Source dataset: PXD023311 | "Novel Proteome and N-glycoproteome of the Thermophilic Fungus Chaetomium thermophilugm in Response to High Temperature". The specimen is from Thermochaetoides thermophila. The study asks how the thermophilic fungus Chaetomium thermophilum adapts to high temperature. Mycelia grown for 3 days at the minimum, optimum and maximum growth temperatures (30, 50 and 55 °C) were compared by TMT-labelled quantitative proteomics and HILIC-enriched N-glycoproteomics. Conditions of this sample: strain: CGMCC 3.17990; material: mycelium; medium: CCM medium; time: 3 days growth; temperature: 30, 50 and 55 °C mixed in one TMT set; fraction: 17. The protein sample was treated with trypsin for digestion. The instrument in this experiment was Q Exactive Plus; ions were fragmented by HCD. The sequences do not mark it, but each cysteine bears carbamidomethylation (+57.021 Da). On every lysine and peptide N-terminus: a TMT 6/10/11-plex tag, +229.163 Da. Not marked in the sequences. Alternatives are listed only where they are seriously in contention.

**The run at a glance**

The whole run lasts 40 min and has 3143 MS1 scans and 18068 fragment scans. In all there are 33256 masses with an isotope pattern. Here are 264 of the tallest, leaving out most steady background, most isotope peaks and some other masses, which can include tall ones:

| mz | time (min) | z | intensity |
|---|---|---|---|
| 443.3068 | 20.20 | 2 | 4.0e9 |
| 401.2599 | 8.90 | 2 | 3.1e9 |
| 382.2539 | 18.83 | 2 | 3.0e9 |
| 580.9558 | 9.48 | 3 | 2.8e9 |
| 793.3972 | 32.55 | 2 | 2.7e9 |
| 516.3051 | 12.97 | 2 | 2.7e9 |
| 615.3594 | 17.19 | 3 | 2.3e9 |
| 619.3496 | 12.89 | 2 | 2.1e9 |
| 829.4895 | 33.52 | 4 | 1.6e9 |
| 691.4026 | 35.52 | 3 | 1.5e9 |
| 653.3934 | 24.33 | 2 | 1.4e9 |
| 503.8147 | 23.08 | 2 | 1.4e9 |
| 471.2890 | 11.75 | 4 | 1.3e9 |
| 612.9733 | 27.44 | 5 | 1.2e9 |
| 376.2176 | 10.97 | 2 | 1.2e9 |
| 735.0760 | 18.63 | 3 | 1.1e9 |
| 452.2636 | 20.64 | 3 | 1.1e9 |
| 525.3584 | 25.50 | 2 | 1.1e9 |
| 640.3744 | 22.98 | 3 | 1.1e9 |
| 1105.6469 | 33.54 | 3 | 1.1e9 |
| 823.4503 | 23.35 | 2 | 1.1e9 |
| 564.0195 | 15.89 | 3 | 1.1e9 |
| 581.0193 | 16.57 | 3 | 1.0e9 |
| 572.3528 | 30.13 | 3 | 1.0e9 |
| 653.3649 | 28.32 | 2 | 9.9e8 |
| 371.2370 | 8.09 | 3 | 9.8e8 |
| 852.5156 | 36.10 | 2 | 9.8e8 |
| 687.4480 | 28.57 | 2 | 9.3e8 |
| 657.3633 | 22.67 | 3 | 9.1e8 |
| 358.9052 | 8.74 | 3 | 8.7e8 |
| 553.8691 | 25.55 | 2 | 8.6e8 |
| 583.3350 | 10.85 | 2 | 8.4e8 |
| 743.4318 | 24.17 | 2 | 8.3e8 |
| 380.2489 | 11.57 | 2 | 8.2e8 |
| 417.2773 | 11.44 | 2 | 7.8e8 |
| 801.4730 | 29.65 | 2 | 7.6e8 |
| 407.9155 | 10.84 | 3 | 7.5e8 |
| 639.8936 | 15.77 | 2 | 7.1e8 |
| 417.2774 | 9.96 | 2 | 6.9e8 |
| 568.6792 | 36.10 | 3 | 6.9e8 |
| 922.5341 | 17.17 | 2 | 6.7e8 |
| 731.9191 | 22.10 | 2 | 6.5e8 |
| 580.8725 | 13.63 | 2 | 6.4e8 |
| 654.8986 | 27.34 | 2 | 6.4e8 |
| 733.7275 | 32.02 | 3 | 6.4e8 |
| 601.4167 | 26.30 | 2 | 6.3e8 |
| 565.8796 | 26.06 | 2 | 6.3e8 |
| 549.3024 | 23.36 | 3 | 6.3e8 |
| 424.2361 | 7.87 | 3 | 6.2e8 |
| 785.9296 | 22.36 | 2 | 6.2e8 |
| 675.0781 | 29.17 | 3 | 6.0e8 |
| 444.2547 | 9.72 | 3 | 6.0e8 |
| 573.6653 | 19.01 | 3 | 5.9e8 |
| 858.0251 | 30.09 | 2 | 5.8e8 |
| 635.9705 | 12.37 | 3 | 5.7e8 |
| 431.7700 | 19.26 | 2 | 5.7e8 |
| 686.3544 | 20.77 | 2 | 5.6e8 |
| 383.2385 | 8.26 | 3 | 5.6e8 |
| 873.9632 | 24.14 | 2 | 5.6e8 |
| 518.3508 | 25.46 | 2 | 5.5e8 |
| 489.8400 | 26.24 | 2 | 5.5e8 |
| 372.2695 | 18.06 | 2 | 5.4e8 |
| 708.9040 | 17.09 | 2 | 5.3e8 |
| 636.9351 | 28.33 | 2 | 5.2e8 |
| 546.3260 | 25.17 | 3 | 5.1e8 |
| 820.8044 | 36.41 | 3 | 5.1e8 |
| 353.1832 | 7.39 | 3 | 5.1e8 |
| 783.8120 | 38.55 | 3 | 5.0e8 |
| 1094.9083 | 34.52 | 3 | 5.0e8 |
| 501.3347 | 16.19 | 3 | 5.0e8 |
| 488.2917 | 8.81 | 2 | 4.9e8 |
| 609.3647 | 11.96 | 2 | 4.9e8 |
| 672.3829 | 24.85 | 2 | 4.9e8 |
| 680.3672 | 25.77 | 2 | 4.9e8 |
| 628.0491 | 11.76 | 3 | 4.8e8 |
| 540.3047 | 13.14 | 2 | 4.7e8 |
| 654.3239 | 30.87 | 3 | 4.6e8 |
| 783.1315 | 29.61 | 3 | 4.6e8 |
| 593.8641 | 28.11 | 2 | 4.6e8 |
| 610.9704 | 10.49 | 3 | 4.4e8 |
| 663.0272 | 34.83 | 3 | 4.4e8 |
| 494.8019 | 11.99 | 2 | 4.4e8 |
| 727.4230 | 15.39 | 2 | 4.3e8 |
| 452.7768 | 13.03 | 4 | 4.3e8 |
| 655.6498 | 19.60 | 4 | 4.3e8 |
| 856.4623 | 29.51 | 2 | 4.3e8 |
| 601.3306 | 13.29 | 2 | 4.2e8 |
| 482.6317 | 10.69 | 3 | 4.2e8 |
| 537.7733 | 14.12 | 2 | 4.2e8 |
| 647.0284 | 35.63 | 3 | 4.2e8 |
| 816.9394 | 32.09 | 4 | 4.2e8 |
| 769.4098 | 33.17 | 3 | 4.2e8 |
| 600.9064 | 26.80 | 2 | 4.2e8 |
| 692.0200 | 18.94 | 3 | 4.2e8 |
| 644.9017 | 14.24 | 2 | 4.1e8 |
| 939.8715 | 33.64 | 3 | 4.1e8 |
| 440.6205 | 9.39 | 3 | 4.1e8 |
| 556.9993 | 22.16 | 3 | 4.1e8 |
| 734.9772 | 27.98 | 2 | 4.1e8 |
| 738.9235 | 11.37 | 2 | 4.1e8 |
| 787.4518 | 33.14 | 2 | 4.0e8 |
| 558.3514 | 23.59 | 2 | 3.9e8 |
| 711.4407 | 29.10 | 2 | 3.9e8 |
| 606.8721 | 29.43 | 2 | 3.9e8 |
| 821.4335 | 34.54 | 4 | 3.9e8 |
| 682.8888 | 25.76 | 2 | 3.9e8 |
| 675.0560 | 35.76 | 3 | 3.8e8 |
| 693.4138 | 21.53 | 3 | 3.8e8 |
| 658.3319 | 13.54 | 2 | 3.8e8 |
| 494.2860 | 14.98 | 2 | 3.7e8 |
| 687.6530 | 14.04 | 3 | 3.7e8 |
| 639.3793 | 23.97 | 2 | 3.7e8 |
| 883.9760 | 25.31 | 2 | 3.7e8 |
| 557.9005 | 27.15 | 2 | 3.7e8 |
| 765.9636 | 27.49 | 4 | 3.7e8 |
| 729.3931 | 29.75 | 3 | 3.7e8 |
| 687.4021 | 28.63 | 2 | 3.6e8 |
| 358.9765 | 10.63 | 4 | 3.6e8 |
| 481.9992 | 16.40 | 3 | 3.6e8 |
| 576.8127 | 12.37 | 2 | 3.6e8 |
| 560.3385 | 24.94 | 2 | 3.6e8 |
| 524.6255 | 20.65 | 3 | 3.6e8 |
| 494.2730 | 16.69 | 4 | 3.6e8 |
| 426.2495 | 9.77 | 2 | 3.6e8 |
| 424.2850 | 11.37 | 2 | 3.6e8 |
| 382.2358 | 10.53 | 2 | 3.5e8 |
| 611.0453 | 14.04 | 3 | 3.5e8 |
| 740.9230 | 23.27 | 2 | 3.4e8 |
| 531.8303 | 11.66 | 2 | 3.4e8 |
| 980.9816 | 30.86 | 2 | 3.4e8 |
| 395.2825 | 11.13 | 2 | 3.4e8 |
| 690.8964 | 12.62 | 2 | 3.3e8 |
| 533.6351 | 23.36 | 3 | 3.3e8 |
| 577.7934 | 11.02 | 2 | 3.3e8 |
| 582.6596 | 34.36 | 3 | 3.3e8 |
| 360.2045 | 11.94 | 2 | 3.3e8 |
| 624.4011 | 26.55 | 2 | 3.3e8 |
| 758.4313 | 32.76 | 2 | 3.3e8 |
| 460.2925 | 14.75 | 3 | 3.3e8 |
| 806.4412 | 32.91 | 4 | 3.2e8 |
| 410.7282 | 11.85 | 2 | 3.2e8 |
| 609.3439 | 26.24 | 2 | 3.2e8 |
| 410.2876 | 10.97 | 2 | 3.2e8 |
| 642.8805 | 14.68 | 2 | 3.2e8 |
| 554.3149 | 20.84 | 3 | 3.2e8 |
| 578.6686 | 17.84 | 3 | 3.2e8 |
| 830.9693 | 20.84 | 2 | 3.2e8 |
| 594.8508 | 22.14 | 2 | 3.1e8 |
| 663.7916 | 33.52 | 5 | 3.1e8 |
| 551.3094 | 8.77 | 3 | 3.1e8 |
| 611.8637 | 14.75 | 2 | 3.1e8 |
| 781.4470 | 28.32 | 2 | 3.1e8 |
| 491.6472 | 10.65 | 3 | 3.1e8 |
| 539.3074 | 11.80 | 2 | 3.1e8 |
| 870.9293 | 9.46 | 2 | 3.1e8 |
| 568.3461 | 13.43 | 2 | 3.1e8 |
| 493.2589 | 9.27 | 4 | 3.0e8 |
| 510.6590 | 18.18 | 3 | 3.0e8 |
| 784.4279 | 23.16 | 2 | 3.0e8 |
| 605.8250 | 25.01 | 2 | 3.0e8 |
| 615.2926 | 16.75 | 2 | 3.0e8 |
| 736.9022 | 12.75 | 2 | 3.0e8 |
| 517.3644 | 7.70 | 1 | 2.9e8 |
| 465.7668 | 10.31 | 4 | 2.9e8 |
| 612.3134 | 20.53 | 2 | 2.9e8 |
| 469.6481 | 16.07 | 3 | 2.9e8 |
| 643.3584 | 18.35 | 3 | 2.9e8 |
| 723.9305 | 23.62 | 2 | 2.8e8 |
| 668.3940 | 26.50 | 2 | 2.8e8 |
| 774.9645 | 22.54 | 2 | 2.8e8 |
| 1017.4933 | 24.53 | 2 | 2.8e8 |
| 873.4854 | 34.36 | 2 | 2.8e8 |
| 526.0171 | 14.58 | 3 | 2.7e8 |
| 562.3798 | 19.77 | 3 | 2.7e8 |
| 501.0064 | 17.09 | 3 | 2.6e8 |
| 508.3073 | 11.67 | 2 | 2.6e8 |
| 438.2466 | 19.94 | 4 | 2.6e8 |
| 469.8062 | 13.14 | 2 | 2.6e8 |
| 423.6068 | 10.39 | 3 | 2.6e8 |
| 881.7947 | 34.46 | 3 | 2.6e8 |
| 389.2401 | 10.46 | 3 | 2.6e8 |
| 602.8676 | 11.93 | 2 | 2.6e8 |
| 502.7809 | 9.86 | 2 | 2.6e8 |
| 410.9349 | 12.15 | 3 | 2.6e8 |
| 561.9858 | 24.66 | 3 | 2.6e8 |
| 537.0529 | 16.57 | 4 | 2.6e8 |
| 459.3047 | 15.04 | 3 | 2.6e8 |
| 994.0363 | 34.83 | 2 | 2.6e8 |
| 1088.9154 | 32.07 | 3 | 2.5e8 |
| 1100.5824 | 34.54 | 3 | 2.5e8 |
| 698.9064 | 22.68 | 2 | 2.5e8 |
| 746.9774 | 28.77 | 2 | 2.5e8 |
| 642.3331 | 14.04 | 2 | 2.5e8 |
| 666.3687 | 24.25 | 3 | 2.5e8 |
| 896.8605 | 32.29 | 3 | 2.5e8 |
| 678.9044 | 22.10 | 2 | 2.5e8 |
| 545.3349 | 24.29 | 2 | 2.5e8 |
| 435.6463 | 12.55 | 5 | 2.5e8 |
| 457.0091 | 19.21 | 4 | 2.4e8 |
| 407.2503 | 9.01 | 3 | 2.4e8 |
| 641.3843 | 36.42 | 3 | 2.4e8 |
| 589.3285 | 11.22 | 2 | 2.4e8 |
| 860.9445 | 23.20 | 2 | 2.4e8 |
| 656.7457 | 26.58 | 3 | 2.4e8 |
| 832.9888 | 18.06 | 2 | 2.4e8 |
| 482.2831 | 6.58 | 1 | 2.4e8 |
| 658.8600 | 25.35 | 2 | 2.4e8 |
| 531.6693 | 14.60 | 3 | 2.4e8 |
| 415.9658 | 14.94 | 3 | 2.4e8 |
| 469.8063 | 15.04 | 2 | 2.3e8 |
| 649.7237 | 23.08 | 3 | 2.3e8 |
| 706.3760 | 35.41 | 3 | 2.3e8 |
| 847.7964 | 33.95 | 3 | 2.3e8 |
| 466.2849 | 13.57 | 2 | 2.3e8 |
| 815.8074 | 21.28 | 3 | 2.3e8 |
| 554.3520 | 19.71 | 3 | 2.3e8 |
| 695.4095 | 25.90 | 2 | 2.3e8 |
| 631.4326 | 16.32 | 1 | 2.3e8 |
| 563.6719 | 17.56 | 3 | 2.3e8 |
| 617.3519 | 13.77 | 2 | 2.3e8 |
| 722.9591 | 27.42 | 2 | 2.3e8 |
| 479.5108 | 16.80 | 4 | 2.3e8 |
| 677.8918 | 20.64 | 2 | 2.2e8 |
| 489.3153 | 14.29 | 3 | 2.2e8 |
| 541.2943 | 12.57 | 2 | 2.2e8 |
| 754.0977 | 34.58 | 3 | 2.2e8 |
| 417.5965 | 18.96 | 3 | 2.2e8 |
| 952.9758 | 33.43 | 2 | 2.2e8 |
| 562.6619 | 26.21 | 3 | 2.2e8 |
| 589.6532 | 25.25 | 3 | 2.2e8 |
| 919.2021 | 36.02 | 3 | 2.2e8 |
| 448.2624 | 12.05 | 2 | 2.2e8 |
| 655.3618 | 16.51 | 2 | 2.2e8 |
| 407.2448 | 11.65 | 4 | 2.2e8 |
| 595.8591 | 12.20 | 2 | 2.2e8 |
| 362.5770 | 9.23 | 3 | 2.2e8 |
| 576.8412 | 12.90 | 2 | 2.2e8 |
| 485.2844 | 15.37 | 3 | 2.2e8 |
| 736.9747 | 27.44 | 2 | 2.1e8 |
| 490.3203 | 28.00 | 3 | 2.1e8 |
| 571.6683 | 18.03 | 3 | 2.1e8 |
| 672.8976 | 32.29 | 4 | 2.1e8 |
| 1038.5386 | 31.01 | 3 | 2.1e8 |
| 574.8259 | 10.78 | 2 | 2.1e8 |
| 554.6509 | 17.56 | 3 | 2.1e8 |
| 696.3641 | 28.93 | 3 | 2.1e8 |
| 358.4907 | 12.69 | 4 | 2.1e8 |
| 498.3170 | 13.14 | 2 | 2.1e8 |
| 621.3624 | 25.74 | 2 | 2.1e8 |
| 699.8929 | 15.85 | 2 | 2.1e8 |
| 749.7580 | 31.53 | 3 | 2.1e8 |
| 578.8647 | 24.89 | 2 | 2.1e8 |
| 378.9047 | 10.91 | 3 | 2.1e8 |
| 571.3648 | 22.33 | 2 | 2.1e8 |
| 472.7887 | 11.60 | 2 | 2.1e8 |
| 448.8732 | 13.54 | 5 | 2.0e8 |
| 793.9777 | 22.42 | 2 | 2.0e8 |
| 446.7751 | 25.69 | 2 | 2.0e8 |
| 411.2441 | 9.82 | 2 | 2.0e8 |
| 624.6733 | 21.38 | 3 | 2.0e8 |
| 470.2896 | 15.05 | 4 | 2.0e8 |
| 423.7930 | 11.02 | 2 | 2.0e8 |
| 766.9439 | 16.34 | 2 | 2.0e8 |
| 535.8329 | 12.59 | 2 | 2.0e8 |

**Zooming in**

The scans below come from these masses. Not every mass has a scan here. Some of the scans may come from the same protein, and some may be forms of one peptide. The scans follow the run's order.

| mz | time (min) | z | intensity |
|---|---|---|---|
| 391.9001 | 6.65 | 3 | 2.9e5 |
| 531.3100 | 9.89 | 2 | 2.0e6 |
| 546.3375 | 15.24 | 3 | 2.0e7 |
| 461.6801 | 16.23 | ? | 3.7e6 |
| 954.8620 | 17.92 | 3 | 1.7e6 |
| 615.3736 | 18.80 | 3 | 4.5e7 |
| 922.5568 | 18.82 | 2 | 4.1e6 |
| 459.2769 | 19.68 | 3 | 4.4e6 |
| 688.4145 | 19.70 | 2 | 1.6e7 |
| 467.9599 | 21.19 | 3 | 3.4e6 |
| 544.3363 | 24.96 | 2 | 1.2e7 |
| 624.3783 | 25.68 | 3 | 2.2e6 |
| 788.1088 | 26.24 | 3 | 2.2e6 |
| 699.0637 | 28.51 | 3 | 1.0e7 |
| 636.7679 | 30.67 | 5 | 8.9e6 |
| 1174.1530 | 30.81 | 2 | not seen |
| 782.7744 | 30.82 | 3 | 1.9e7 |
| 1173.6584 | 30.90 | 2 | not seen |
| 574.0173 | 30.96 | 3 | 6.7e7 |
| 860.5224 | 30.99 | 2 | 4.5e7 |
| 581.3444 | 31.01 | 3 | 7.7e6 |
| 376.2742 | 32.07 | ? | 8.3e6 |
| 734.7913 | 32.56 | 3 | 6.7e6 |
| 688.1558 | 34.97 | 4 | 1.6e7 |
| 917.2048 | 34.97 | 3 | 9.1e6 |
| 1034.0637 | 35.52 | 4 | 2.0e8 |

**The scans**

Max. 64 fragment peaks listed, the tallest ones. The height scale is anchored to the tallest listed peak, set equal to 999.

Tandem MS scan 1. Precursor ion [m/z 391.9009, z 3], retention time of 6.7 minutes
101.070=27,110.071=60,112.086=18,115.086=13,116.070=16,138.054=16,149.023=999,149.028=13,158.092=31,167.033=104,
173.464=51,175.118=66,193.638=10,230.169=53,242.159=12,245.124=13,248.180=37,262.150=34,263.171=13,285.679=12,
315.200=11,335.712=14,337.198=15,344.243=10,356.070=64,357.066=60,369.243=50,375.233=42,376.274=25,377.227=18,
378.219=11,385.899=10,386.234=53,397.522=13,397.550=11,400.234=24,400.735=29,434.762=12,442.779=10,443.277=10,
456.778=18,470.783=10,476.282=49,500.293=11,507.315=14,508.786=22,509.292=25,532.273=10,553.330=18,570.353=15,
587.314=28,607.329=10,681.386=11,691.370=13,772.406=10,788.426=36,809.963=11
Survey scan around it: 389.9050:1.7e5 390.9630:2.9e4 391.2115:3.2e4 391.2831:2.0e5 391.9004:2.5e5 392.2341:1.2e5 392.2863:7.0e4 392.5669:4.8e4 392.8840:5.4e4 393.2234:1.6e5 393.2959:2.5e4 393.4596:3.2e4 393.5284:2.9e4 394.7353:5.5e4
Marked peaks: 175.118 = y1, 262.150 = y2, 375.233 = y3, 476.282 = y4, 691.370 = y6, 788.426 = y7, 193.638 = b1^2, 570.353 = b3, 285.679 = b3^2, 400.234 = b5^2, 456.778 = b6^2, 500.293 = b7^2, 158.092 = y1-NH3, 245.124 = y2-NH3, 587.314 = y5-NH3, 553.330 = b3-NH3, 681.386 = b4-NH3, 385.899 = parent-H2O^3, 101.070 = imm(Q), 112.086 = imm(R-NH3), 230.169 = tag ion
Interpretation: RPSQTLSR
Confidence in the match: 99%
From: RNA polymerase II subunit B1 CTD phosphatase RPAP2 homolog (CTHT_0037780, G0S870, Chaetomium thermophilum)

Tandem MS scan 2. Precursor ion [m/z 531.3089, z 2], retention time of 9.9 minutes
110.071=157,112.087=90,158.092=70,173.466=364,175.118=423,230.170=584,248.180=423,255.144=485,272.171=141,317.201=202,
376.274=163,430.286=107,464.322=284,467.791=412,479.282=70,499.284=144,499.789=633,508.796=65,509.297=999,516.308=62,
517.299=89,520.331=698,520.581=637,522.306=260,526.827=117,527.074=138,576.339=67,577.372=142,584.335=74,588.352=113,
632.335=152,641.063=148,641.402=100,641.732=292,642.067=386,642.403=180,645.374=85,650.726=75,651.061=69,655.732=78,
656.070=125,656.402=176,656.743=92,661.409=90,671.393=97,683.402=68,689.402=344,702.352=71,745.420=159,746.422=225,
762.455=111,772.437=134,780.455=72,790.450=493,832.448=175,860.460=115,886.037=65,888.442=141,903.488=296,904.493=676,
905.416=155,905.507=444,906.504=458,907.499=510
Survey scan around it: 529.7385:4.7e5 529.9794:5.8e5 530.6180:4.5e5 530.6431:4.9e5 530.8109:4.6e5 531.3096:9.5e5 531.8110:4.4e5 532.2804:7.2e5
Marked peaks: 175.118 = y1, 272.171 = y2, 632.335 = y6, 745.420 = y7, 317.201 = b1, 430.286 = b2, 588.352 = b4, 689.402 = b5, 790.450 = b6, 158.092 = y1-NH3, 255.144 = y2-NH3, 671.393 = b5-H2O, 772.437 = b6-H2O, 661.409 = a5, 762.455 = a6, 522.306 = parent-H2O^2, 112.087 = imm(R-NH3), 230.170 = tag ion
Interpretation: SITGTTPR
Confidence in the match: 99%
From: DDHD domain-containing protein (CTHT_0002920, G0RZG9, Chaetomium thermophilum)

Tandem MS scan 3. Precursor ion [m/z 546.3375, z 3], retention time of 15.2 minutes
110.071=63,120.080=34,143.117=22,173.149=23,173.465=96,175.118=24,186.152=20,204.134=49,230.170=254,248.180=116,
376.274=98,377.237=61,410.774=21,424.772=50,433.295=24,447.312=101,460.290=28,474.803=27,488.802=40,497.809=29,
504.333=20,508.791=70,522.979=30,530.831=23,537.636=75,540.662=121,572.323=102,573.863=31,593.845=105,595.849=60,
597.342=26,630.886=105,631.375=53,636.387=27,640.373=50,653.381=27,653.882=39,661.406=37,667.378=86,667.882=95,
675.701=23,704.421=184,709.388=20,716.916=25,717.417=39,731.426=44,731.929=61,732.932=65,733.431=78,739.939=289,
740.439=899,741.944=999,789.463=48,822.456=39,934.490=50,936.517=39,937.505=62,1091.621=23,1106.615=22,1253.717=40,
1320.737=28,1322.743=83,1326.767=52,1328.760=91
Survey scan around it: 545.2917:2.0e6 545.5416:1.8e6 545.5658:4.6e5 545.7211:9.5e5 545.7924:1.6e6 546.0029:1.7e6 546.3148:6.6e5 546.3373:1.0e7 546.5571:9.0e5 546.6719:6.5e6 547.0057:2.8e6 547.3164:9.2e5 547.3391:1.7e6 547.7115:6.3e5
Marked peaks: 376.274 = y1, 447.312 = y2, 661.406 = y4, 789.463 = y5, 573.863 = y6^2, 630.886 = y7^2, 377.237 = b1, 424.772 = b3^2, 488.802 = b4^2, 1091.621 = b5, 595.849 = b6^2, 540.662 = parent-NH3^3, 120.080 = imm(F), 230.170 = tag ion
Interpretation: FNKQDVAK
Confidence in the match: 99%
From: Uncharacterized protein (CTHT_0001800, G0RZ59, Chaetomium thermophilum)

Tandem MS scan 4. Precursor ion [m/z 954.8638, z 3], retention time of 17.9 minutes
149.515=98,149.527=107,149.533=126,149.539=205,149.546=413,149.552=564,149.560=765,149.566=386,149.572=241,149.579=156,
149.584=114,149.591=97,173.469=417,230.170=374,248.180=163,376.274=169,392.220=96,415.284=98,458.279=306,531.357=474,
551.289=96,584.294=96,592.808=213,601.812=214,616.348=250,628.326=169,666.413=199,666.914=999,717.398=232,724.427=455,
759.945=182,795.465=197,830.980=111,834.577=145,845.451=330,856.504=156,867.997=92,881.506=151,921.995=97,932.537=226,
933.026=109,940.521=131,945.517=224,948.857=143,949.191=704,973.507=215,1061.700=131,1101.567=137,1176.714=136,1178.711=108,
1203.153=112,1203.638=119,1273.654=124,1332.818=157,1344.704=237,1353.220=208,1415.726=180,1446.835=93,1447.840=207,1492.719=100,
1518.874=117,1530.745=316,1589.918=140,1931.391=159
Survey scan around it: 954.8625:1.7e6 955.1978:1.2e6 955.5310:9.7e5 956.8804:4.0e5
Marked peaks: 376.274 = y1, 834.577 = y3, 1061.700 = y5, 531.357 = y5^2, 1332.818 = y8, 666.914 = y8^2, 1447.840 = y9, 724.427 = y9^2, 1518.874 = y10, 759.945 = y10^2, 1589.918 = y11, 795.465 = y11^2, 830.980 = y12^2, 881.506 = y13^2, 1203.153 = y19^2, 458.279 = b2, 616.348 = b4, 717.398 = b5, 845.451 = b6, 973.507 = b7, 1101.567 = b8, 1273.654 = b10, 1344.704 = b11, 1415.726 = b12, 1530.745 = b13, 945.517 = a7, 948.857 = parent-H2O^3, 949.191 = parent-NH3^3, 230.170 = tag ion
Interpretation: LDSATQQQTAAAN[+0.9840]GVDNLTKK
Confidence in the match: 99%
From: Uncharacterized protein (CTHT_0001800, G0RZ59, Chaetomium thermophilum)

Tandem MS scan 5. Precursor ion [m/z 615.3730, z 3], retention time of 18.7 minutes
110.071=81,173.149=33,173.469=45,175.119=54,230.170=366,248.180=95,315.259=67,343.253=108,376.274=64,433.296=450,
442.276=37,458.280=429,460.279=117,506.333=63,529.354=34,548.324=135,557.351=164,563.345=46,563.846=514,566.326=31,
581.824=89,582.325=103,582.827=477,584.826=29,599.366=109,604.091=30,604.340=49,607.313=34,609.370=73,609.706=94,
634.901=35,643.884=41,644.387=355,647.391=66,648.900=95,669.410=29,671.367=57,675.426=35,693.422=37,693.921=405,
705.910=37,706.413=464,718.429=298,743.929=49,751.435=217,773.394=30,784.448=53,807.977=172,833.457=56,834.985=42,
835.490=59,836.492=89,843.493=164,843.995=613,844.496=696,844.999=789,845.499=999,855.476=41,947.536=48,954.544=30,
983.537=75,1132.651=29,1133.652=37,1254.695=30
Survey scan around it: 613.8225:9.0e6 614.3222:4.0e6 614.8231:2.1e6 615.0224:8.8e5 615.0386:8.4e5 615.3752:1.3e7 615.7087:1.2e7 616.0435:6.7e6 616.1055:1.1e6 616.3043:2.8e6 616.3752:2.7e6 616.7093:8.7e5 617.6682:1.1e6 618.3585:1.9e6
Marked peaks: 376.274 = y1, 433.296 = y2, 548.324 = y3, 647.391 = y4, 718.429 = y5, 833.457 = y6, 644.387 = y8^2, 693.921 = y9^2, 751.435 = y10^2, 343.253 = b1, 458.280 = b2, 557.351 = b3, 506.333 = b5^2, 563.846 = b6^2, 599.366 = b7^2, 648.900 = b8^2, 706.413 = b9^2, 315.259 = a1, 529.354 = a3, 609.370 = parent-H2O^3, 669.410 = internal DVPK, 855.476 = internal PKDAVD, 230.170 = tag ion, 609.706 = parent-H2O^3 M+1
Interpretation: IDVPKDAVDGK
Confidence in the match: 99%
From: Putative SCP160 protein (CTHT_0044100, G0S906, Chaetomium thermophilum)

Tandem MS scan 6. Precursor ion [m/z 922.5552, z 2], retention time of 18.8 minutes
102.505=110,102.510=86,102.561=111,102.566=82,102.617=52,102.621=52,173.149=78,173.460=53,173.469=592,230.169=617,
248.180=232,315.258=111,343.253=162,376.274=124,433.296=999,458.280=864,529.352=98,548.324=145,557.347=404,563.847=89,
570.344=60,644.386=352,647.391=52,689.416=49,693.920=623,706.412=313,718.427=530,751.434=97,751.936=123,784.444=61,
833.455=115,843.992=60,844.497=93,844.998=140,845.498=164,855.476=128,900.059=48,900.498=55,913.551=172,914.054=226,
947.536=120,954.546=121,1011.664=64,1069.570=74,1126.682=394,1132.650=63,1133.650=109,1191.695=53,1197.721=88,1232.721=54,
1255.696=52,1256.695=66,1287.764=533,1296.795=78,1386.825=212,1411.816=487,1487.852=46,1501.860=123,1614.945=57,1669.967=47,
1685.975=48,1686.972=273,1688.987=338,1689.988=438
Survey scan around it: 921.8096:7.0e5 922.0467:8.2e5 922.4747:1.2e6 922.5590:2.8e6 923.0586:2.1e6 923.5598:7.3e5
Same neutral mass as scan 5, in a different charge state and at about the same time. Recurring here: that scan's y2, y3, y4, y5, y6, y8^2, y9^2 and y10^2.
Marked peaks: 376.274 = y1, 433.296 = y2, 548.324 = y3, 647.391 = y4, 718.427 = y5, 833.455 = y6, 1287.764 = y8, 644.386 = y8^2, 1386.825 = y9, 693.920 = y9^2, 1501.860 = y10, 751.434 = y10^2, 343.253 = b1, 458.280 = b2, 557.347 = b3, 1011.664 = b5, 1126.682 = b6, 563.847 = b6^2, 1197.721 = b7, 1296.795 = b8, 1411.816 = b9, 706.412 = b9^2, 315.258 = a1, 529.352 = a3, 913.551 = parent-H2O^2, 570.344 = internal PKD, 855.476 = internal PKDAVD, 230.169 = tag ion, 751.936 = y10^2 M+1, 914.054 = parent-H2O^2 M+1
Interpretation: IDVPKDAVDGK
Confidence in the match: 99%
From: Putative SCP160 protein (CTHT_0044100, G0S906, Chaetomium thermophilum)

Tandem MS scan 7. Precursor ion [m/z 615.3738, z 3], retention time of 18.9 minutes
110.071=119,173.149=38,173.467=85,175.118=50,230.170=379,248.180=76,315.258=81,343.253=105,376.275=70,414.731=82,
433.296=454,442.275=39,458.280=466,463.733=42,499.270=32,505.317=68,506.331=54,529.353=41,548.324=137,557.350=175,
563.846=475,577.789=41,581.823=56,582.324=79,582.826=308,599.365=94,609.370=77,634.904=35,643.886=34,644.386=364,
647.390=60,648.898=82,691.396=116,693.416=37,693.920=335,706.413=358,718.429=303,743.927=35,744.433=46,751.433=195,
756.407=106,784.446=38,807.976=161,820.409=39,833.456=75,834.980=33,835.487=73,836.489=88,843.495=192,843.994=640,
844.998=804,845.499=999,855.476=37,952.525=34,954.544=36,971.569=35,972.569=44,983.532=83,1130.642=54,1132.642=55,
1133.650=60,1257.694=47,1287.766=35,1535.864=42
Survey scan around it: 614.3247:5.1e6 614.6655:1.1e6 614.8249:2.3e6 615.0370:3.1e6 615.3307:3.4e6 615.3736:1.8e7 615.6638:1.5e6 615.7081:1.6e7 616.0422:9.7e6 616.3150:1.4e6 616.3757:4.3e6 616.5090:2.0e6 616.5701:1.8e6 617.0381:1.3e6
Same precursor as scan 5 and at about the same time. Shared peaks include that scan's y2, y3, y4, y5, y6, y8^2, y9^2 and y10^2.
Marked peaks: 376.275 = y1, 433.296 = y2, 548.324 = y3, 647.390 = y4, 718.429 = y5, 833.456 = y6, 1287.766 = y8, 644.386 = y8^2, 693.920 = y9^2, 751.433 = y10^2, 343.253 = b1, 458.280 = b2, 557.350 = b3, 506.331 = b5^2, 563.846 = b6^2, 599.365 = b7^2, 648.898 = b8^2, 706.413 = b9^2, 315.258 = a1, 529.353 = a3, 609.370 = parent-H2O^3, 855.476 = internal PKDAVD, 230.170 = tag ion
Interpretation: IDVPKDAVDGK
Confidence in the match: 99%
From: Putative SCP160 protein (CTHT_0044100, G0S906, Chaetomium thermophilum)

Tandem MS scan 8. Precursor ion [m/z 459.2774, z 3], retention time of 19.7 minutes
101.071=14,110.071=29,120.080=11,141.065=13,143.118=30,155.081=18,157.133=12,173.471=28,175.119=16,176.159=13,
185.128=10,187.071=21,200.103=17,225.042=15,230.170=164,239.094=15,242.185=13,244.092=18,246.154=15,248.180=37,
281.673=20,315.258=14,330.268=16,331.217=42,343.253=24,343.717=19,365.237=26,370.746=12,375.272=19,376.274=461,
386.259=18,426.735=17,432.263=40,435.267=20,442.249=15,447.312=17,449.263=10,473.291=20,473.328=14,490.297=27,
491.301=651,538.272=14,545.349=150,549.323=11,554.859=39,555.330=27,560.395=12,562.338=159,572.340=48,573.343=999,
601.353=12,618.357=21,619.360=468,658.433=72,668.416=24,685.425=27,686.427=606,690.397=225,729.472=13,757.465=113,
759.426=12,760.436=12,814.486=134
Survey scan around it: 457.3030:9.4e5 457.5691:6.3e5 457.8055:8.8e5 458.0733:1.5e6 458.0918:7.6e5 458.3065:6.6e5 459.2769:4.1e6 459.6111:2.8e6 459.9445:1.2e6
Marked peaks: 376.274 = y1, 491.301 = y2, 246.154 = y2^2, 562.338 = y3, 281.673 = y3^2, 619.360 = y4, 690.397 = y5, 331.217 = b1, 573.343 = b3, 686.427 = b4, 757.465 = b5, 814.486 = b6, 473.291 = y2-H2O, 601.353 = y4-H2O, 442.249 = b2-H2O, 555.330 = b3-H2O, 668.416 = b4-H2O, 432.263 = a2, 545.349 = a3, 658.433 = a4, 729.472 = a5, 157.133 = internal LA-CO, 185.128 = internal LA, 187.071 = internal AD, 200.103 = internal AGA, 244.092 = internal GAD, 230.170 = tag ion
Interpretation: TELLAGADK
Confidence in the match: 99%
From: DMAP1-binding domain-containing protein (CTHT_0022200, G0S415, Chaetomium thermophilum)

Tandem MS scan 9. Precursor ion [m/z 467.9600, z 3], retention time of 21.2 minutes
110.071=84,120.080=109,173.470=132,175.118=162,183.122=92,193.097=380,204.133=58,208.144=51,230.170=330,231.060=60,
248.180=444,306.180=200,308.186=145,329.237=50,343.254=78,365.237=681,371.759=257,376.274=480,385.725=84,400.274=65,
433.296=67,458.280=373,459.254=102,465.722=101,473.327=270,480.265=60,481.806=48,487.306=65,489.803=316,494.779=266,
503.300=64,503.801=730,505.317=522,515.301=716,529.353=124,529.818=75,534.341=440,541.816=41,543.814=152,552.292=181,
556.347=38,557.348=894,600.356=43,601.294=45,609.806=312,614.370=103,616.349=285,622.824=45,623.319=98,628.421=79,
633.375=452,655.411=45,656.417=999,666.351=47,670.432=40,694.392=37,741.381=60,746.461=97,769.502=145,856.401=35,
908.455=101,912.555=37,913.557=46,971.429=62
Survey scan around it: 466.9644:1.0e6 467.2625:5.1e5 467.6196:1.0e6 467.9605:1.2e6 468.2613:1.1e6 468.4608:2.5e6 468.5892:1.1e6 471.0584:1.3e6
Marked peaks: 376.274 = y1, 505.317 = y2, 633.375 = y3, 746.461 = y4, 329.237 = b1, 458.280 = b2, 557.348 = b3, 656.417 = b4, 769.502 = b5, 487.306 = y2-H2O, 616.349 = y3-NH3, 308.186 = y3-H2O^2, 529.353 = a3, 628.421 = a4, 230.170 = tag ion
Interpretation: VEVVIQEK
Confidence in the match: 98%
From: RNA polymerase II subunit B1 CTD phosphatase RPAP2 homolog (CTHT_0037780, G0S870, Chaetomium thermophilum)

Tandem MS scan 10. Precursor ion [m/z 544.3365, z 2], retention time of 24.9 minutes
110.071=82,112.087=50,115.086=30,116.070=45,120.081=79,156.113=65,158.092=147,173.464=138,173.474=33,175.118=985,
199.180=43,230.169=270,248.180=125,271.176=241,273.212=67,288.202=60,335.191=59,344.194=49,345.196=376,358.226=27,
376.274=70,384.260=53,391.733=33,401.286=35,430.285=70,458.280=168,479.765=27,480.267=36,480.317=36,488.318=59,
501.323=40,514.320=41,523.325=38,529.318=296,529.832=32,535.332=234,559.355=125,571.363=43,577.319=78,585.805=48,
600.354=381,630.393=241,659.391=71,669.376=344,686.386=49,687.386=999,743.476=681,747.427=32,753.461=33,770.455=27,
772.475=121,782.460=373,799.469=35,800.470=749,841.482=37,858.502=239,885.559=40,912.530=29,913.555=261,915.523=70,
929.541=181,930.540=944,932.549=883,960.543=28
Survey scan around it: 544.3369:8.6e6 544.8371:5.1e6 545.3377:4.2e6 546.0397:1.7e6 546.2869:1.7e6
Marked peaks: 175.118 = y1, 288.202 = y2, 401.286 = y3, 488.318 = y4, 559.355 = y5, 630.393 = y6, 743.476 = y7, 345.196 = b1, 458.280 = b2, 529.318 = b3, 600.354 = b4, 687.386 = b5, 800.470 = b6, 913.555 = b7, 158.092 = y1-NH3, 271.176 = y2-NH3, 384.260 = y3-NH3, 669.376 = b5-H2O, 782.460 = b6-H2O, 430.285 = a2, 501.323 = a3, 659.391 = a5, 772.475 = a6, 885.559 = a7, 535.332 = parent-H2O^2, 112.087 = imm(R-NH3), 230.169 = tag ion
Interpretation: DLAASLLR
Confidence in the match: 99%
From: Mitochondrial exoribonuclease II-like protein (CTHT_0059740, G0SEU5, Chaetomium thermophilum)

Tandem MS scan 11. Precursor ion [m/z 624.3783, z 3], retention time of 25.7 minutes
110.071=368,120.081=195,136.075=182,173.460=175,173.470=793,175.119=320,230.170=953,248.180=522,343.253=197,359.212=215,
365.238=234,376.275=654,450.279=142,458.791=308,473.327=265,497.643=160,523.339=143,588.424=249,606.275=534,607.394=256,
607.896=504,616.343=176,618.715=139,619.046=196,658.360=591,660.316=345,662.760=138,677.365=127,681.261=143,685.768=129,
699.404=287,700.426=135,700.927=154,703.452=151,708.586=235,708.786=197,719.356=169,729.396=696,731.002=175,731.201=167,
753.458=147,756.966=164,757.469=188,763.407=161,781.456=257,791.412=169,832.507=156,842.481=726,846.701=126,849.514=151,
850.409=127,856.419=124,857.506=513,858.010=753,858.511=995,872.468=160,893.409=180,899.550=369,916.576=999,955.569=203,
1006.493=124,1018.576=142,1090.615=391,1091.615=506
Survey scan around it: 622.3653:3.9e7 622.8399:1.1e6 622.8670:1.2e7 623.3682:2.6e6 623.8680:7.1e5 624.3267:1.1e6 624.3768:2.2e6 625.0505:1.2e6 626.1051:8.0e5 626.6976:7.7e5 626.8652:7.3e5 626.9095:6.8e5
Marked peaks: 175.119 = y1, 916.576 = y6, 458.791 = y6^2, 607.394 = y9^2, 700.426 = y11^2, 756.966 = y12^2, 359.212 = b1, 658.360 = b4, 729.396 = b5, 842.481 = b6, 955.569 = b7, 899.550 = y6-NH3, 450.279 = y6-NH3^2, 230.170 = tag ion, 700.927 = y11^2 M+1, 757.469 = y12^2 M+1
Interpretation: EIADALLPSSLKR
Confidence in the match: 90%
From: Mitochondrial exoribonuclease II-like protein (CTHT_0059740, G0SEU5, Chaetomium thermophilum)

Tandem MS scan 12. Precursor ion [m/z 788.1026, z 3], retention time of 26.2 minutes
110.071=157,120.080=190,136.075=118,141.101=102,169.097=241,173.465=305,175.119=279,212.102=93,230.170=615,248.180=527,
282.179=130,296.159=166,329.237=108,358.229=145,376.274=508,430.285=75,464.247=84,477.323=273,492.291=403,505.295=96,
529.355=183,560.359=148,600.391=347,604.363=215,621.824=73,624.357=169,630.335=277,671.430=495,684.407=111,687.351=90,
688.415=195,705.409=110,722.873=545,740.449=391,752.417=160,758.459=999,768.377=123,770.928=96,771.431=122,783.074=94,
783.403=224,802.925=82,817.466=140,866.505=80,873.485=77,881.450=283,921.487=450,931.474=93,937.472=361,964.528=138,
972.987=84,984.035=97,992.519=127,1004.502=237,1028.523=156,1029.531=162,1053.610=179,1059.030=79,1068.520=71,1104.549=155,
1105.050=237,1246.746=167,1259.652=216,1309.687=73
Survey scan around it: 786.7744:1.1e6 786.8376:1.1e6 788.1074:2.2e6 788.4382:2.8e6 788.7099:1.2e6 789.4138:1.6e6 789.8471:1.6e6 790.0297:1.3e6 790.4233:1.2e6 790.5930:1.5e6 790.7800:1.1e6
Marked peaks: 376.274 = y1, 477.323 = y2, 624.357 = y3, 752.417 = y4, 881.450 = y5, 1028.523 = y6, 1309.687 = y9, 802.925 = y12^2, 329.237 = b1, 430.285 = b2, 529.355 = b3, 600.391 = b4, 671.430 = b5, 758.459 = b6, 1053.610 = b9, 560.359 = y3-CH4SO, 688.415 = y4-CH4SO, 964.528 = y6-CH4SO, 770.928 = y12-CH4SO^2, 740.449 = b6-H2O, 282.179 = internal PAL, 296.159 = internal PPT, 464.247 = internal PPTPA, 120.080 = imm(F), 230.170 = tag ion, 771.431 = y12-CH4SO^2 M+1, 1029.531 = y6 M+1
Interpretation: VTVAASPPTPALFEQM[+15.9949]TK
Confidence in the match: 99%
From: Uncharacterized protein (CTHT_0070380, G0SHK7, Chaetomium thermophilum)

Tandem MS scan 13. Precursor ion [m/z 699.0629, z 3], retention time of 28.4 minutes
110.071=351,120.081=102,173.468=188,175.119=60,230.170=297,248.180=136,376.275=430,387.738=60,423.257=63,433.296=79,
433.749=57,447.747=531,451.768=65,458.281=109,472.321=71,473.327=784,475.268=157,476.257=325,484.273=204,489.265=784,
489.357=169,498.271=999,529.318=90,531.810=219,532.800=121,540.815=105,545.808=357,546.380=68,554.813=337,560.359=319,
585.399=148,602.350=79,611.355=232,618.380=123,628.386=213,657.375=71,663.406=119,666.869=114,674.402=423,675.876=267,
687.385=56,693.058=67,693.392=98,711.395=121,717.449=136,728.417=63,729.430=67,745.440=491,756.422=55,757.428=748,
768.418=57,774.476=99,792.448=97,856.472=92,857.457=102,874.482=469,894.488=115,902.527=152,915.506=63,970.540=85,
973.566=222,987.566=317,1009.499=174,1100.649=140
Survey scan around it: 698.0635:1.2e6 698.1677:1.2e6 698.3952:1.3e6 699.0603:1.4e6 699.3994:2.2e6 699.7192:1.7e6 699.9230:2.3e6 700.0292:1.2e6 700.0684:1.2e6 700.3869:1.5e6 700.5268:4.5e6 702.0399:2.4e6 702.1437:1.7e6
Marked peaks: 376.275 = y1, 473.327 = y2, 560.359 = y3, 674.402 = y4, 745.440 = y5, 874.482 = y6, 987.566 = y7, 1100.649 = y8, 458.281 = b2, 529.318 = b3, 628.386 = b4, 757.428 = b5, 894.488 = b6, 447.747 = b6^2, 498.271 = b7^2, 554.813 = b8^2, 611.355 = b9^2, 675.876 = b10^2, 711.395 = b11^2, 768.418 = b12^2, 657.375 = y4-NH3, 728.417 = y5-NH3, 856.472 = y6-H2O, 857.457 = y6-NH3, 970.540 = y7-NH3, 489.265 = b7-H2O^2, 545.808 = b8-H2O^2, 602.350 = b9-H2O^2, 666.869 = b10-H2O^2, 729.430 = a5, 693.058 = parent-H2O^3, 693.392 = parent-NH3^3, 110.071 = imm(H), 230.170 = tag ion
Interpretation: LDAVEHTLLEANSPK
Confidence in the match: 99%
From: Mitochondrial exoribonuclease II-like protein (CTHT_0059740, G0SEU5, Chaetomium thermophilum)

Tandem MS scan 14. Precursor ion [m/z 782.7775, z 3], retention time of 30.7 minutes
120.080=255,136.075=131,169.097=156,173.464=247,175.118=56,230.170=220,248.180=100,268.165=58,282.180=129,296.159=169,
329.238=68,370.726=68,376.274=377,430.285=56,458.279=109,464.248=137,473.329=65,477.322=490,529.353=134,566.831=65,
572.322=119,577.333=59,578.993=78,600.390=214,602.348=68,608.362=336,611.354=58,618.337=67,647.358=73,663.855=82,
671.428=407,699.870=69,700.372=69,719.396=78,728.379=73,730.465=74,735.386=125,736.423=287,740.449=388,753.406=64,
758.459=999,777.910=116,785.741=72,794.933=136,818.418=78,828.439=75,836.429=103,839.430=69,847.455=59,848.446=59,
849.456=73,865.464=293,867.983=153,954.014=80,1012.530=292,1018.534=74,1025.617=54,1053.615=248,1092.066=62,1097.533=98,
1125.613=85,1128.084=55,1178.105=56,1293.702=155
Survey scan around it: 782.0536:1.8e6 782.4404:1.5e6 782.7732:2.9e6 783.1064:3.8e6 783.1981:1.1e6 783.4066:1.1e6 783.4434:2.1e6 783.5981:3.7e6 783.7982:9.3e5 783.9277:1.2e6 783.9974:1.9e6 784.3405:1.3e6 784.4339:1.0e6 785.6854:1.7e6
Compared with scan 12, this peptide measures about 15.98 Da lighter. Shared peaks include that scan's b2, b3, b4, b5, b6, b9, y1 and y2. Moved by the same mass, divided by the ion's charge: scan 12's y5 to 865.464, y6 to 1012.530, y9 to 1293.702, y12^2 to 794.933.
Marked peaks: 376.274 = y1, 477.322 = y2, 608.362 = y3, 736.423 = y4, 865.464 = y5, 1012.530 = y6, 1125.613 = y7, 1293.702 = y9, 647.358 = y9^2, 794.933 = y12^2, 329.238 = b1, 430.285 = b2, 529.353 = b3, 600.390 = b4, 671.428 = b5, 758.459 = b6, 1053.615 = b9, 719.396 = y4-NH3, 847.455 = y5-H2O, 740.449 = b6-H2O, 730.465 = a6, 1025.617 = a9, 169.097 = internal PA, 282.180 = internal PAL, 296.159 = internal PPT, 464.248 = internal PPTPA, 577.333 = internal PPTPAL, 120.080 = imm(F), 230.170 = tag ion
Interpretation: VTVAASPPTPALFEQMTK
Confidence in the match: 99%
From: Uncharacterized protein (CTHT_0070380, G0SHK7, Chaetomium thermophilum)

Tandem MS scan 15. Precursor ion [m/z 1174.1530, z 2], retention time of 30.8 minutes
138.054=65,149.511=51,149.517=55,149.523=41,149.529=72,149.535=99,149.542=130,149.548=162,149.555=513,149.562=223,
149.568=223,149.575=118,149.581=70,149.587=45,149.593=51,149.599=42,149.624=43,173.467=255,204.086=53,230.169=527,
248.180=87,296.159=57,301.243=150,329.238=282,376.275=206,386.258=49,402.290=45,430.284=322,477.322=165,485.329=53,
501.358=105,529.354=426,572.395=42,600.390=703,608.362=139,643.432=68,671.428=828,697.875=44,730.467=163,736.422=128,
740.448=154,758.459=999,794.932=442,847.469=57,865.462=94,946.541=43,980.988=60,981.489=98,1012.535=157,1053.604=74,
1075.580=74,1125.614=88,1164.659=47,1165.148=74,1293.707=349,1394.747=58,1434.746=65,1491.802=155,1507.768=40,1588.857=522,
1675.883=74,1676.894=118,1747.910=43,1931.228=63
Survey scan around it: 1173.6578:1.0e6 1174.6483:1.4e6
Marked peaks: 376.275 = y1, 477.322 = y2, 608.362 = y3, 736.422 = y4, 865.462 = y5, 1012.535 = y6, 1125.614 = y7, 1293.707 = y9, 1394.747 = y10, 697.875 = y10^2, 1491.802 = y11, 1588.857 = y12, 794.932 = y12^2, 1675.883 = y13, 329.238 = b1, 430.284 = b2, 529.354 = b3, 600.390 = b4, 671.428 = b5, 758.459 = b6, 1053.604 = b9, 740.448 = b6-H2O, 301.243 = a1, 402.290 = a2, 501.358 = a3, 572.395 = a4, 643.432 = a5, 730.467 = a6, 1164.659 = parent-H2O^2, 1165.148 = parent-NH3^2, 296.159 = internal PPT, 230.169 = tag ion, 1676.894 = y13 M+1
Interpretation: VTVAASPPTPALFEQMTK via the M+1 peak
Confidence in the match: 90%
From: Uncharacterized protein (CTHT_0070380, G0SHK7, Chaetomium thermophilum)

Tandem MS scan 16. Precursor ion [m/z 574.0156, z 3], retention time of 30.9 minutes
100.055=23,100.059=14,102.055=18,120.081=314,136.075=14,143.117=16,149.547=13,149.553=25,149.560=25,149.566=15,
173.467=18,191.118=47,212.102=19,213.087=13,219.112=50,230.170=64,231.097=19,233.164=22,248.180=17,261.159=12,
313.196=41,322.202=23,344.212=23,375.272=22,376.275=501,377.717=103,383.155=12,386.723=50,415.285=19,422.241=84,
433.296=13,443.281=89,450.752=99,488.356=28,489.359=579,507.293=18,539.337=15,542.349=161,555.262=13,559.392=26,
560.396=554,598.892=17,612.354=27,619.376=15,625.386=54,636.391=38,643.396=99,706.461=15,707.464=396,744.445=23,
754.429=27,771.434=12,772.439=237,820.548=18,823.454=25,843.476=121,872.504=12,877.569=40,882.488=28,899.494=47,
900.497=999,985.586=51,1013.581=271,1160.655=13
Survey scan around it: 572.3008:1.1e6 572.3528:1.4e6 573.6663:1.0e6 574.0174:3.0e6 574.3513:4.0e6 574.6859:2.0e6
Marked peaks: 376.275 = y1, 489.359 = y2, 560.396 = y3, 707.464 = y4, 820.548 = y5, 877.569 = y6, 344.212 = b1, 443.281 = b2, 542.349 = b3, 643.396 = b4, 772.439 = b5, 843.476 = b6, 900.497 = b7, 1013.581 = b8, 1160.655 = b9, 625.386 = b4-H2O, 754.429 = b5-H2O, 882.488 = b7-H2O, 415.285 = a2, 744.445 = a5, 872.504 = a7, 985.586 = a8, 191.118 = internal FA-CO, 213.087 = internal TE-H2O, 219.112 = internal FA, 231.097 = internal TE, 233.164 = internal LF-CO, 261.159 = internal LF, 102.055 = imm(E), 120.081 = imm(F), 230.170 = tag ion
Interpretation: NVVTEAGLFAIK
Confidence in the match: 99%
From: 26S protease subunit RPT4 (26S protease subunit SUG2)-like protein (CTHT_0003750, G0RZQ0, Chaetomium thermophilum)

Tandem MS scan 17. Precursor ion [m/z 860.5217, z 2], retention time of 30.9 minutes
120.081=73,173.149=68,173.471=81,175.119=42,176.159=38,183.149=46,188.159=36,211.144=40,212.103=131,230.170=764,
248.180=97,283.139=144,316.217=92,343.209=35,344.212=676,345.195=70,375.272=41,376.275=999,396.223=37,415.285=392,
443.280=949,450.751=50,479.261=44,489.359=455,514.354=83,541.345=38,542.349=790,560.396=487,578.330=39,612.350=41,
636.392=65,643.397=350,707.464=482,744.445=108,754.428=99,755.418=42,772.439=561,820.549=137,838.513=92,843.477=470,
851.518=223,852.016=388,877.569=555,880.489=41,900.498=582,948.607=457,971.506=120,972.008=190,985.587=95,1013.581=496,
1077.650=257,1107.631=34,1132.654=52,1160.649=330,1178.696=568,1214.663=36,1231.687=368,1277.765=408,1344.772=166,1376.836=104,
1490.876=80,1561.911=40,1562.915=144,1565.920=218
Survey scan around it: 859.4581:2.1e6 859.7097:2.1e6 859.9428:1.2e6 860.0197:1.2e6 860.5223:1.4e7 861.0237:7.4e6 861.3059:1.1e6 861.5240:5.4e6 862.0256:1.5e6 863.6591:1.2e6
The same neutral mass as scan 16, in a different charge state and at about the same time. Recurring here: that scan's b8, b9, y1, y2, y3, y4, y5 and y6.
Marked peaks: 376.275 = y1, 489.359 = y2, 560.396 = y3, 707.464 = y4, 820.549 = y5, 877.569 = y6, 948.607 = y7, 1077.650 = y8, 1178.696 = y9, 1277.765 = y10, 1376.836 = y11, 344.212 = b1, 443.280 = b2, 542.349 = b3, 643.397 = b4, 772.439 = b5, 843.477 = b6, 900.498 = b7, 1013.581 = b8, 1160.649 = b9, 1231.687 = b10, 1344.772 = b11, 754.428 = b5-H2O, 755.418 = b5-NH3, 1214.663 = b10-NH3, 316.217 = a1, 415.285 = a2, 514.354 = a3, 744.445 = a5, 985.587 = a8, 1132.654 = a9, 851.518 = parent-H2O^2, 852.016 = parent-NH3^2, 120.081 = imm(F), 230.170 = tag ion
Interpretation: NVVTEAGLFAIK
Confidence in the match: 99%
From: 26S protease subunit RPT4 (26S protease subunit SUG2)-like protein (CTHT_0003750, G0RZQ0, Chaetomium thermophilum)

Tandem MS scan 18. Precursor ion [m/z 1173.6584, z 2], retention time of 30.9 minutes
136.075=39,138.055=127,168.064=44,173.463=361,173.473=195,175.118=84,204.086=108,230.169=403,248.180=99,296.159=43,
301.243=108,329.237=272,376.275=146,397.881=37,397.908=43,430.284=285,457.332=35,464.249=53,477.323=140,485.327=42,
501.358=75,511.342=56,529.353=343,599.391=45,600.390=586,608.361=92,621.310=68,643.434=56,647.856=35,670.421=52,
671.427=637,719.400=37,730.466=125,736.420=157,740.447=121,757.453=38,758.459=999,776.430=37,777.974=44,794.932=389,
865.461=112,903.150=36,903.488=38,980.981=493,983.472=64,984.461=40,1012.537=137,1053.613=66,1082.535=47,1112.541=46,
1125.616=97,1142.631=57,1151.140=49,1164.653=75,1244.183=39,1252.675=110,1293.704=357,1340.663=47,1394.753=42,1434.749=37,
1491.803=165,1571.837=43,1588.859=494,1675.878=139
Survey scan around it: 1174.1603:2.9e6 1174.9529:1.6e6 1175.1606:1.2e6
The same neutral mass as scan 14, at another charge and at about the same time. Shared peaks include scan 14's y2, y3, y4, y5, y6, y7, y9 and y12^2.
Marked peaks: 376.275 = y1, 477.323 = y2, 608.361 = y3, 736.420 = y4, 865.461 = y5, 1012.537 = y6, 1125.616 = y7, 1293.704 = y9, 1394.753 = y10, 1491.803 = y11, 1588.859 = y12, 794.932 = y12^2, 1675.878 = y13, 329.237 = b1, 430.284 = b2, 529.353 = b3, 600.390 = b4, 671.427 = b5, 758.459 = b6, 1053.613 = b9, 719.400 = y4-NH3, 1571.837 = y12-NH3, 511.342 = b3-H2O, 740.447 = b6-H2O, 301.243 = a1, 501.358 = a3, 643.434 = a5, 730.466 = a6, 1164.653 = parent-H2O^2, 296.159 = internal PPT, 464.249 = internal PPTPA, 230.169 = tag ion
Interpretation: VTVAASPPTPALFEQMTK
Confidence in the match: 99%
From: Uncharacterized protein (CTHT_0070380, G0SHK7, Chaetomium thermophilum)

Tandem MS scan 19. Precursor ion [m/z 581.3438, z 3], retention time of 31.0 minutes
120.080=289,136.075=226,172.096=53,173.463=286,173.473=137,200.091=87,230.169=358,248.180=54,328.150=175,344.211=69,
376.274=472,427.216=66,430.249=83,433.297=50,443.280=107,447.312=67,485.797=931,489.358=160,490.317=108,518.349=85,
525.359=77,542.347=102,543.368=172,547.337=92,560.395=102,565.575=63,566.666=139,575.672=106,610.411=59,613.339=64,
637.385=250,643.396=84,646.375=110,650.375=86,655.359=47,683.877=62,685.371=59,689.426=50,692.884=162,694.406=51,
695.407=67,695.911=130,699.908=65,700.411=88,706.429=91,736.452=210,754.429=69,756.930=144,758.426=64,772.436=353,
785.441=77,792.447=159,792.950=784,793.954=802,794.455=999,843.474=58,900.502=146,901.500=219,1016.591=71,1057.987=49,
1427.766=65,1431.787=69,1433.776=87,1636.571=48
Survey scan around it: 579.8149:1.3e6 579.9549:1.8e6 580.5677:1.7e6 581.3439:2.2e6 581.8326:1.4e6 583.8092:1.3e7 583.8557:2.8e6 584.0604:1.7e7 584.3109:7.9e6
Marked peaks: no assignments
Interpretation: no reliable match

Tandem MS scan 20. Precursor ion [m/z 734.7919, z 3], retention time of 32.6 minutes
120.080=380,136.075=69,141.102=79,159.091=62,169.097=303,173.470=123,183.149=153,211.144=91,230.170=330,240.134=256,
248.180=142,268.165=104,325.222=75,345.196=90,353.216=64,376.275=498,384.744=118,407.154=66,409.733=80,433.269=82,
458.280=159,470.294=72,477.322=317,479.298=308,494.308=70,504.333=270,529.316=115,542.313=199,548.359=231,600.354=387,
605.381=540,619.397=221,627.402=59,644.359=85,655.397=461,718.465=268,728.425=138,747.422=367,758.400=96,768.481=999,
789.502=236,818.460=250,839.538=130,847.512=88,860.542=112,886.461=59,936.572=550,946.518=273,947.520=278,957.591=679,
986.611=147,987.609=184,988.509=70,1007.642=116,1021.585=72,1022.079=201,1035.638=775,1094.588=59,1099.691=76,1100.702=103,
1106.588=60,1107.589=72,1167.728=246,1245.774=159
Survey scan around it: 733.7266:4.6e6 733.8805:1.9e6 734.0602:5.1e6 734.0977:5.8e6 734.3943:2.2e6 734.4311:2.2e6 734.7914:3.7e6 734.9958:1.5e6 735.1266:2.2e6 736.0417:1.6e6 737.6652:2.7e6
Marked peaks: 376.275 = y1, 504.333 = y2, 605.381 = y3, 718.465 = y4, 789.502 = y5, 860.542 = y6, 957.591 = y7, 479.298 = y7^2, 1167.728 = y9, 542.313 = b3, 655.397 = b4, 768.481 = b5, 936.572 = b7, 1035.638 = b8, 1245.774 = b10, 470.294 = y7-H2O^2, 627.402 = a4, 1007.642 = a8, 141.102 = internal PA-CO, 169.097 = internal PA, 183.149 = internal LP-CO, 211.144 = internal LP, 240.134 = internal PAA, 268.165 = internal PAV, 353.216 = internal LPAA, 230.170 = tag ion
Interpretation: PSQILPAVPLPAALTQK
Confidence in the match: 99%
From: Uncharacterized protein (CTHT_0001800, G0RZ59, Chaetomium thermophilum)

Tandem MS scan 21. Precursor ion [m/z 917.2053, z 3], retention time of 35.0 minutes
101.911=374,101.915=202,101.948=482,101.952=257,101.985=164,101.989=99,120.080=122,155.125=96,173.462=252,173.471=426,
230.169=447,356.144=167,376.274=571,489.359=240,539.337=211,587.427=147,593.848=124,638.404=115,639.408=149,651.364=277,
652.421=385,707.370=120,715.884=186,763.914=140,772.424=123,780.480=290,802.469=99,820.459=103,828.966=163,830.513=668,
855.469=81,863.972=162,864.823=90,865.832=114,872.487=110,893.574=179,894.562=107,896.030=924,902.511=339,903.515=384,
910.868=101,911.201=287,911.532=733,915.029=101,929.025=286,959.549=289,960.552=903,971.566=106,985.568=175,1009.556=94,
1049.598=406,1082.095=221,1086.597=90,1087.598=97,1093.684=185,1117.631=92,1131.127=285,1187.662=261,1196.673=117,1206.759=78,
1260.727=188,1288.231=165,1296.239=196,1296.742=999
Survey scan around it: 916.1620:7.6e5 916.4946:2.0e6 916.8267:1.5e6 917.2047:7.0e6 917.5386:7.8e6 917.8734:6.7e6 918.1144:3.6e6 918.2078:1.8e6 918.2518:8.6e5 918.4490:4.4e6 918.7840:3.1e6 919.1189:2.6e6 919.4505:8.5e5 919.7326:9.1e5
Marked peaks: 376.274 = y1, 489.359 = y2, 652.421 = y3, 780.480 = y4, 1093.684 = y7, 1206.759 = y8, 896.030 = y13^2, 960.552 = y14^2, 1082.095 = y17^2, 587.427 = b1, 830.513 = b4, 959.549 = b5, 593.848 = b7^2, 651.364 = b8^2, 715.884 = b9^2, 772.424 = b10^2, 828.966 = b11^2, 872.487 = b12^2, 929.025 = b13^2, 985.568 = b14^2, 1049.598 = b15^2, 1131.127 = b16^2, 1187.662 = b17^2, 1009.556 = y15-NH3^2, 707.370 = b9-NH3^2, 763.914 = b10-NH3^2, 820.459 = b11-NH3^2, 863.972 = b12-NH3^2, 911.201 = parent-H2O^3, 911.532 = parent-NH3^3, 230.169 = tag ion
Interpretation: KGADEARDELLSLLQYLK
Confidence in the match: 99%
From: Putative SCP160 protein (CTHT_0044100, G0S906, Chaetomium thermophilum)

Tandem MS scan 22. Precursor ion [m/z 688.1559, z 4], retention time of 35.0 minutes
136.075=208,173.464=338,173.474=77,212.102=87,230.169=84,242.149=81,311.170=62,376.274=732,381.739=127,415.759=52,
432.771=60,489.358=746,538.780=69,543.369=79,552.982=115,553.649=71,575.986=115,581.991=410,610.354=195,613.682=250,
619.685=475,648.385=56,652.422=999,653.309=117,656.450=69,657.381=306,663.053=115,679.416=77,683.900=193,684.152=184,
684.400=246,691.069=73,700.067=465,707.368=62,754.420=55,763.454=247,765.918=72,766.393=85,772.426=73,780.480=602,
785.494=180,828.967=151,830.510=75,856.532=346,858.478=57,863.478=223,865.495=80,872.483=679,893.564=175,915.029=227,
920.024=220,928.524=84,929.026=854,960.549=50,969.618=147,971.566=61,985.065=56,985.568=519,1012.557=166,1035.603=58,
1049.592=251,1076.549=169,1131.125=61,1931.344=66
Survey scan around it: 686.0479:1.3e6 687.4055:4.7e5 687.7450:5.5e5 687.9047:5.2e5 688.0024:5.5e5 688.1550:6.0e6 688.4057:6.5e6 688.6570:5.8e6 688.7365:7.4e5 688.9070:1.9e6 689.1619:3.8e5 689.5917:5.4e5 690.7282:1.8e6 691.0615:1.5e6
Same neutral mass as scan 21, at another charge and at about the same time. The peaks in common include that scan's b14^2, b15^2, b16^2, y1, y2, y3, y4 and y14^2.
Marked peaks: 376.274 = y1, 489.358 = y2, 652.422 = y3, 780.480 = y4, 893.564 = y5, 960.549 = y14^2, 830.510 = b4, 415.759 = b4^2, 772.426 = b10^2, 828.967 = b11^2, 552.982 = b11^3, 872.483 = b12^2, 581.991 = b12^3, 929.026 = b13^2, 619.685 = b13^3, 985.568 = b14^2, 657.381 = b14^3, 1049.592 = b15^2, 700.067 = b15^3, 1131.125 = b16^2, 754.420 = b16^3, 763.454 = y4-NH3, 707.368 = b9-NH3^2, 863.478 = b12-H2O^2, 920.024 = b13-H2O^2, 683.900 = parent-NH3^4, 242.149 = internal LQ, 136.075 = imm(Y), 230.169 = tag ion, 684.152 = parent-NH3^4 M+1, 684.400 = parent-NH3^4 M+2
Interpretation: KGADEARDELLSLLQYLK
Confidence in the match: 99%
From: Putative SCP160 protein (CTHT_0044100, G0S906, Chaetomium thermophilum)

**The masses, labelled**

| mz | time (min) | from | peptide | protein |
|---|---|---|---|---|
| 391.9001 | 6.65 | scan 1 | RPSQTLSR | RNA polymerase II subunit B1 CTD phosphatase RPAP2 homolog (G0S870) |
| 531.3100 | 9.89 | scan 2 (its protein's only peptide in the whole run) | SITGTTPR | DDHD domain-containing protein (G0RZG9) (rests on one peptide) |
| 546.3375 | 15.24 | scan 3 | FNKQDVAK | Uncharacterized protein (G0RZ59) |
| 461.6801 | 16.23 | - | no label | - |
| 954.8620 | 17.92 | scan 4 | LDSATQQQTAAAN[+0.9840]GVDNLTKK | Uncharacterized protein (G0RZ59) |
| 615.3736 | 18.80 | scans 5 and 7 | IDVPKDAVDGK | Putative SCP160 protein (G0S906) |
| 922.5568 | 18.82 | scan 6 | IDVPKDAVDGK | Putative SCP160 protein (G0S906) |
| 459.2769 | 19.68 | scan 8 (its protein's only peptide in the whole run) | TELLAGADK | DMAP1-binding domain-containing protein (G0S415) (rests on one peptide) |
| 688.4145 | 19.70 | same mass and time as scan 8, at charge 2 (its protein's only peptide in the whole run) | TELLAGADK | DMAP1-binding domain-containing protein (G0S415) (rests on one peptide) |
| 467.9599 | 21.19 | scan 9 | VEVVIQEK | RNA polymerase II subunit B1 CTD phosphatase RPAP2 homolog (G0S870) |
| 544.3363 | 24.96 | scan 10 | DLAASLLR | Mitochondrial exoribonuclease II-like protein (G0SEU5) |
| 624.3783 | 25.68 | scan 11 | EIADALLPSSLKR | Mitochondrial exoribonuclease II-like protein (G0SEU5) |
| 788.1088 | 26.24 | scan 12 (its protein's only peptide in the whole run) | VTVAASPPTPALFEQM[+15.9949]TK | Uncharacterized protein (G0SHK7) (rests on one peptide) |
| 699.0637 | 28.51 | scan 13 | LDAVEHTLLEANSPK | Mitochondrial exoribonuclease II-like protein (G0SEU5) |
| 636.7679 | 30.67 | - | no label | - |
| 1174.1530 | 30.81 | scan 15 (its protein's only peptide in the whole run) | VTVAASPPTPALFEQMTK via the M+1 peak | Uncharacterized protein (G0SHK7) (rests on one peptide) |
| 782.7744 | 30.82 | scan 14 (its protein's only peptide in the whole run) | VTVAASPPTPALFEQMTK | Uncharacterized protein (G0SHK7) (rests on one peptide) |
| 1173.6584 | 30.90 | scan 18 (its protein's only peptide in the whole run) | VTVAASPPTPALFEQMTK | Uncharacterized protein (G0SHK7) (rests on one peptide) |
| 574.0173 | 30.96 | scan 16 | NVVTEAGLFAIK | 26S protease subunit RPT4 (26S protease subunit SUG2)-like protein (G0RZQ0) |
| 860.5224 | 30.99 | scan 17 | NVVTEAGLFAIK | 26S protease subunit RPT4 (26S protease subunit SUG2)-like protein (G0RZQ0) |
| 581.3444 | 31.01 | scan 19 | no label | - |
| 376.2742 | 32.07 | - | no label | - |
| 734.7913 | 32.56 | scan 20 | PSQILPAVPLPAALTQK | Uncharacterized protein (G0RZ59) |
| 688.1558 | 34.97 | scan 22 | KGADEARDELLSLLQYLK | Putative SCP160 protein (G0S906) |
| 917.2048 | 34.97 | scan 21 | KGADEARDELLSLLQYLK | Putative SCP160 protein (G0S906) |
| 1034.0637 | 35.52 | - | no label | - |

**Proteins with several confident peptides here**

- Scans 1 and 9: 2 peptides of RNA polymerase II subunit B1 CTD phosphatase RPAP2 homolog (CTHT_0037780, G0S870, Chaetomium thermophilum). These scans cover residues 66-73 and 318-325 of its 374 residues.
- Scans 3, 4 and 20: 3 peptides of Uncharacterized protein (CTHT_0001800, G0RZ59, Chaetomium thermophilum). These scans cover residues 329-345, 389-409 and 458-465 of its 588 residues.
- Scans 5, 6, 7, 21 and 22: 2 peptides of Putative SCP160 protein (CTHT_0044100, G0S906, Chaetomium thermophilum). These scans cover residues 840-857 and 894-904 of its 1279 residues.
- Scans 10, 11 and 13: 3 peptides of Mitochondrial exoribonuclease II-like protein (CTHT_0059740, G0SEU5, Chaetomium thermophilum). These scans cover residues 291-298, 336-348 and 789-803 of its 1126 residues.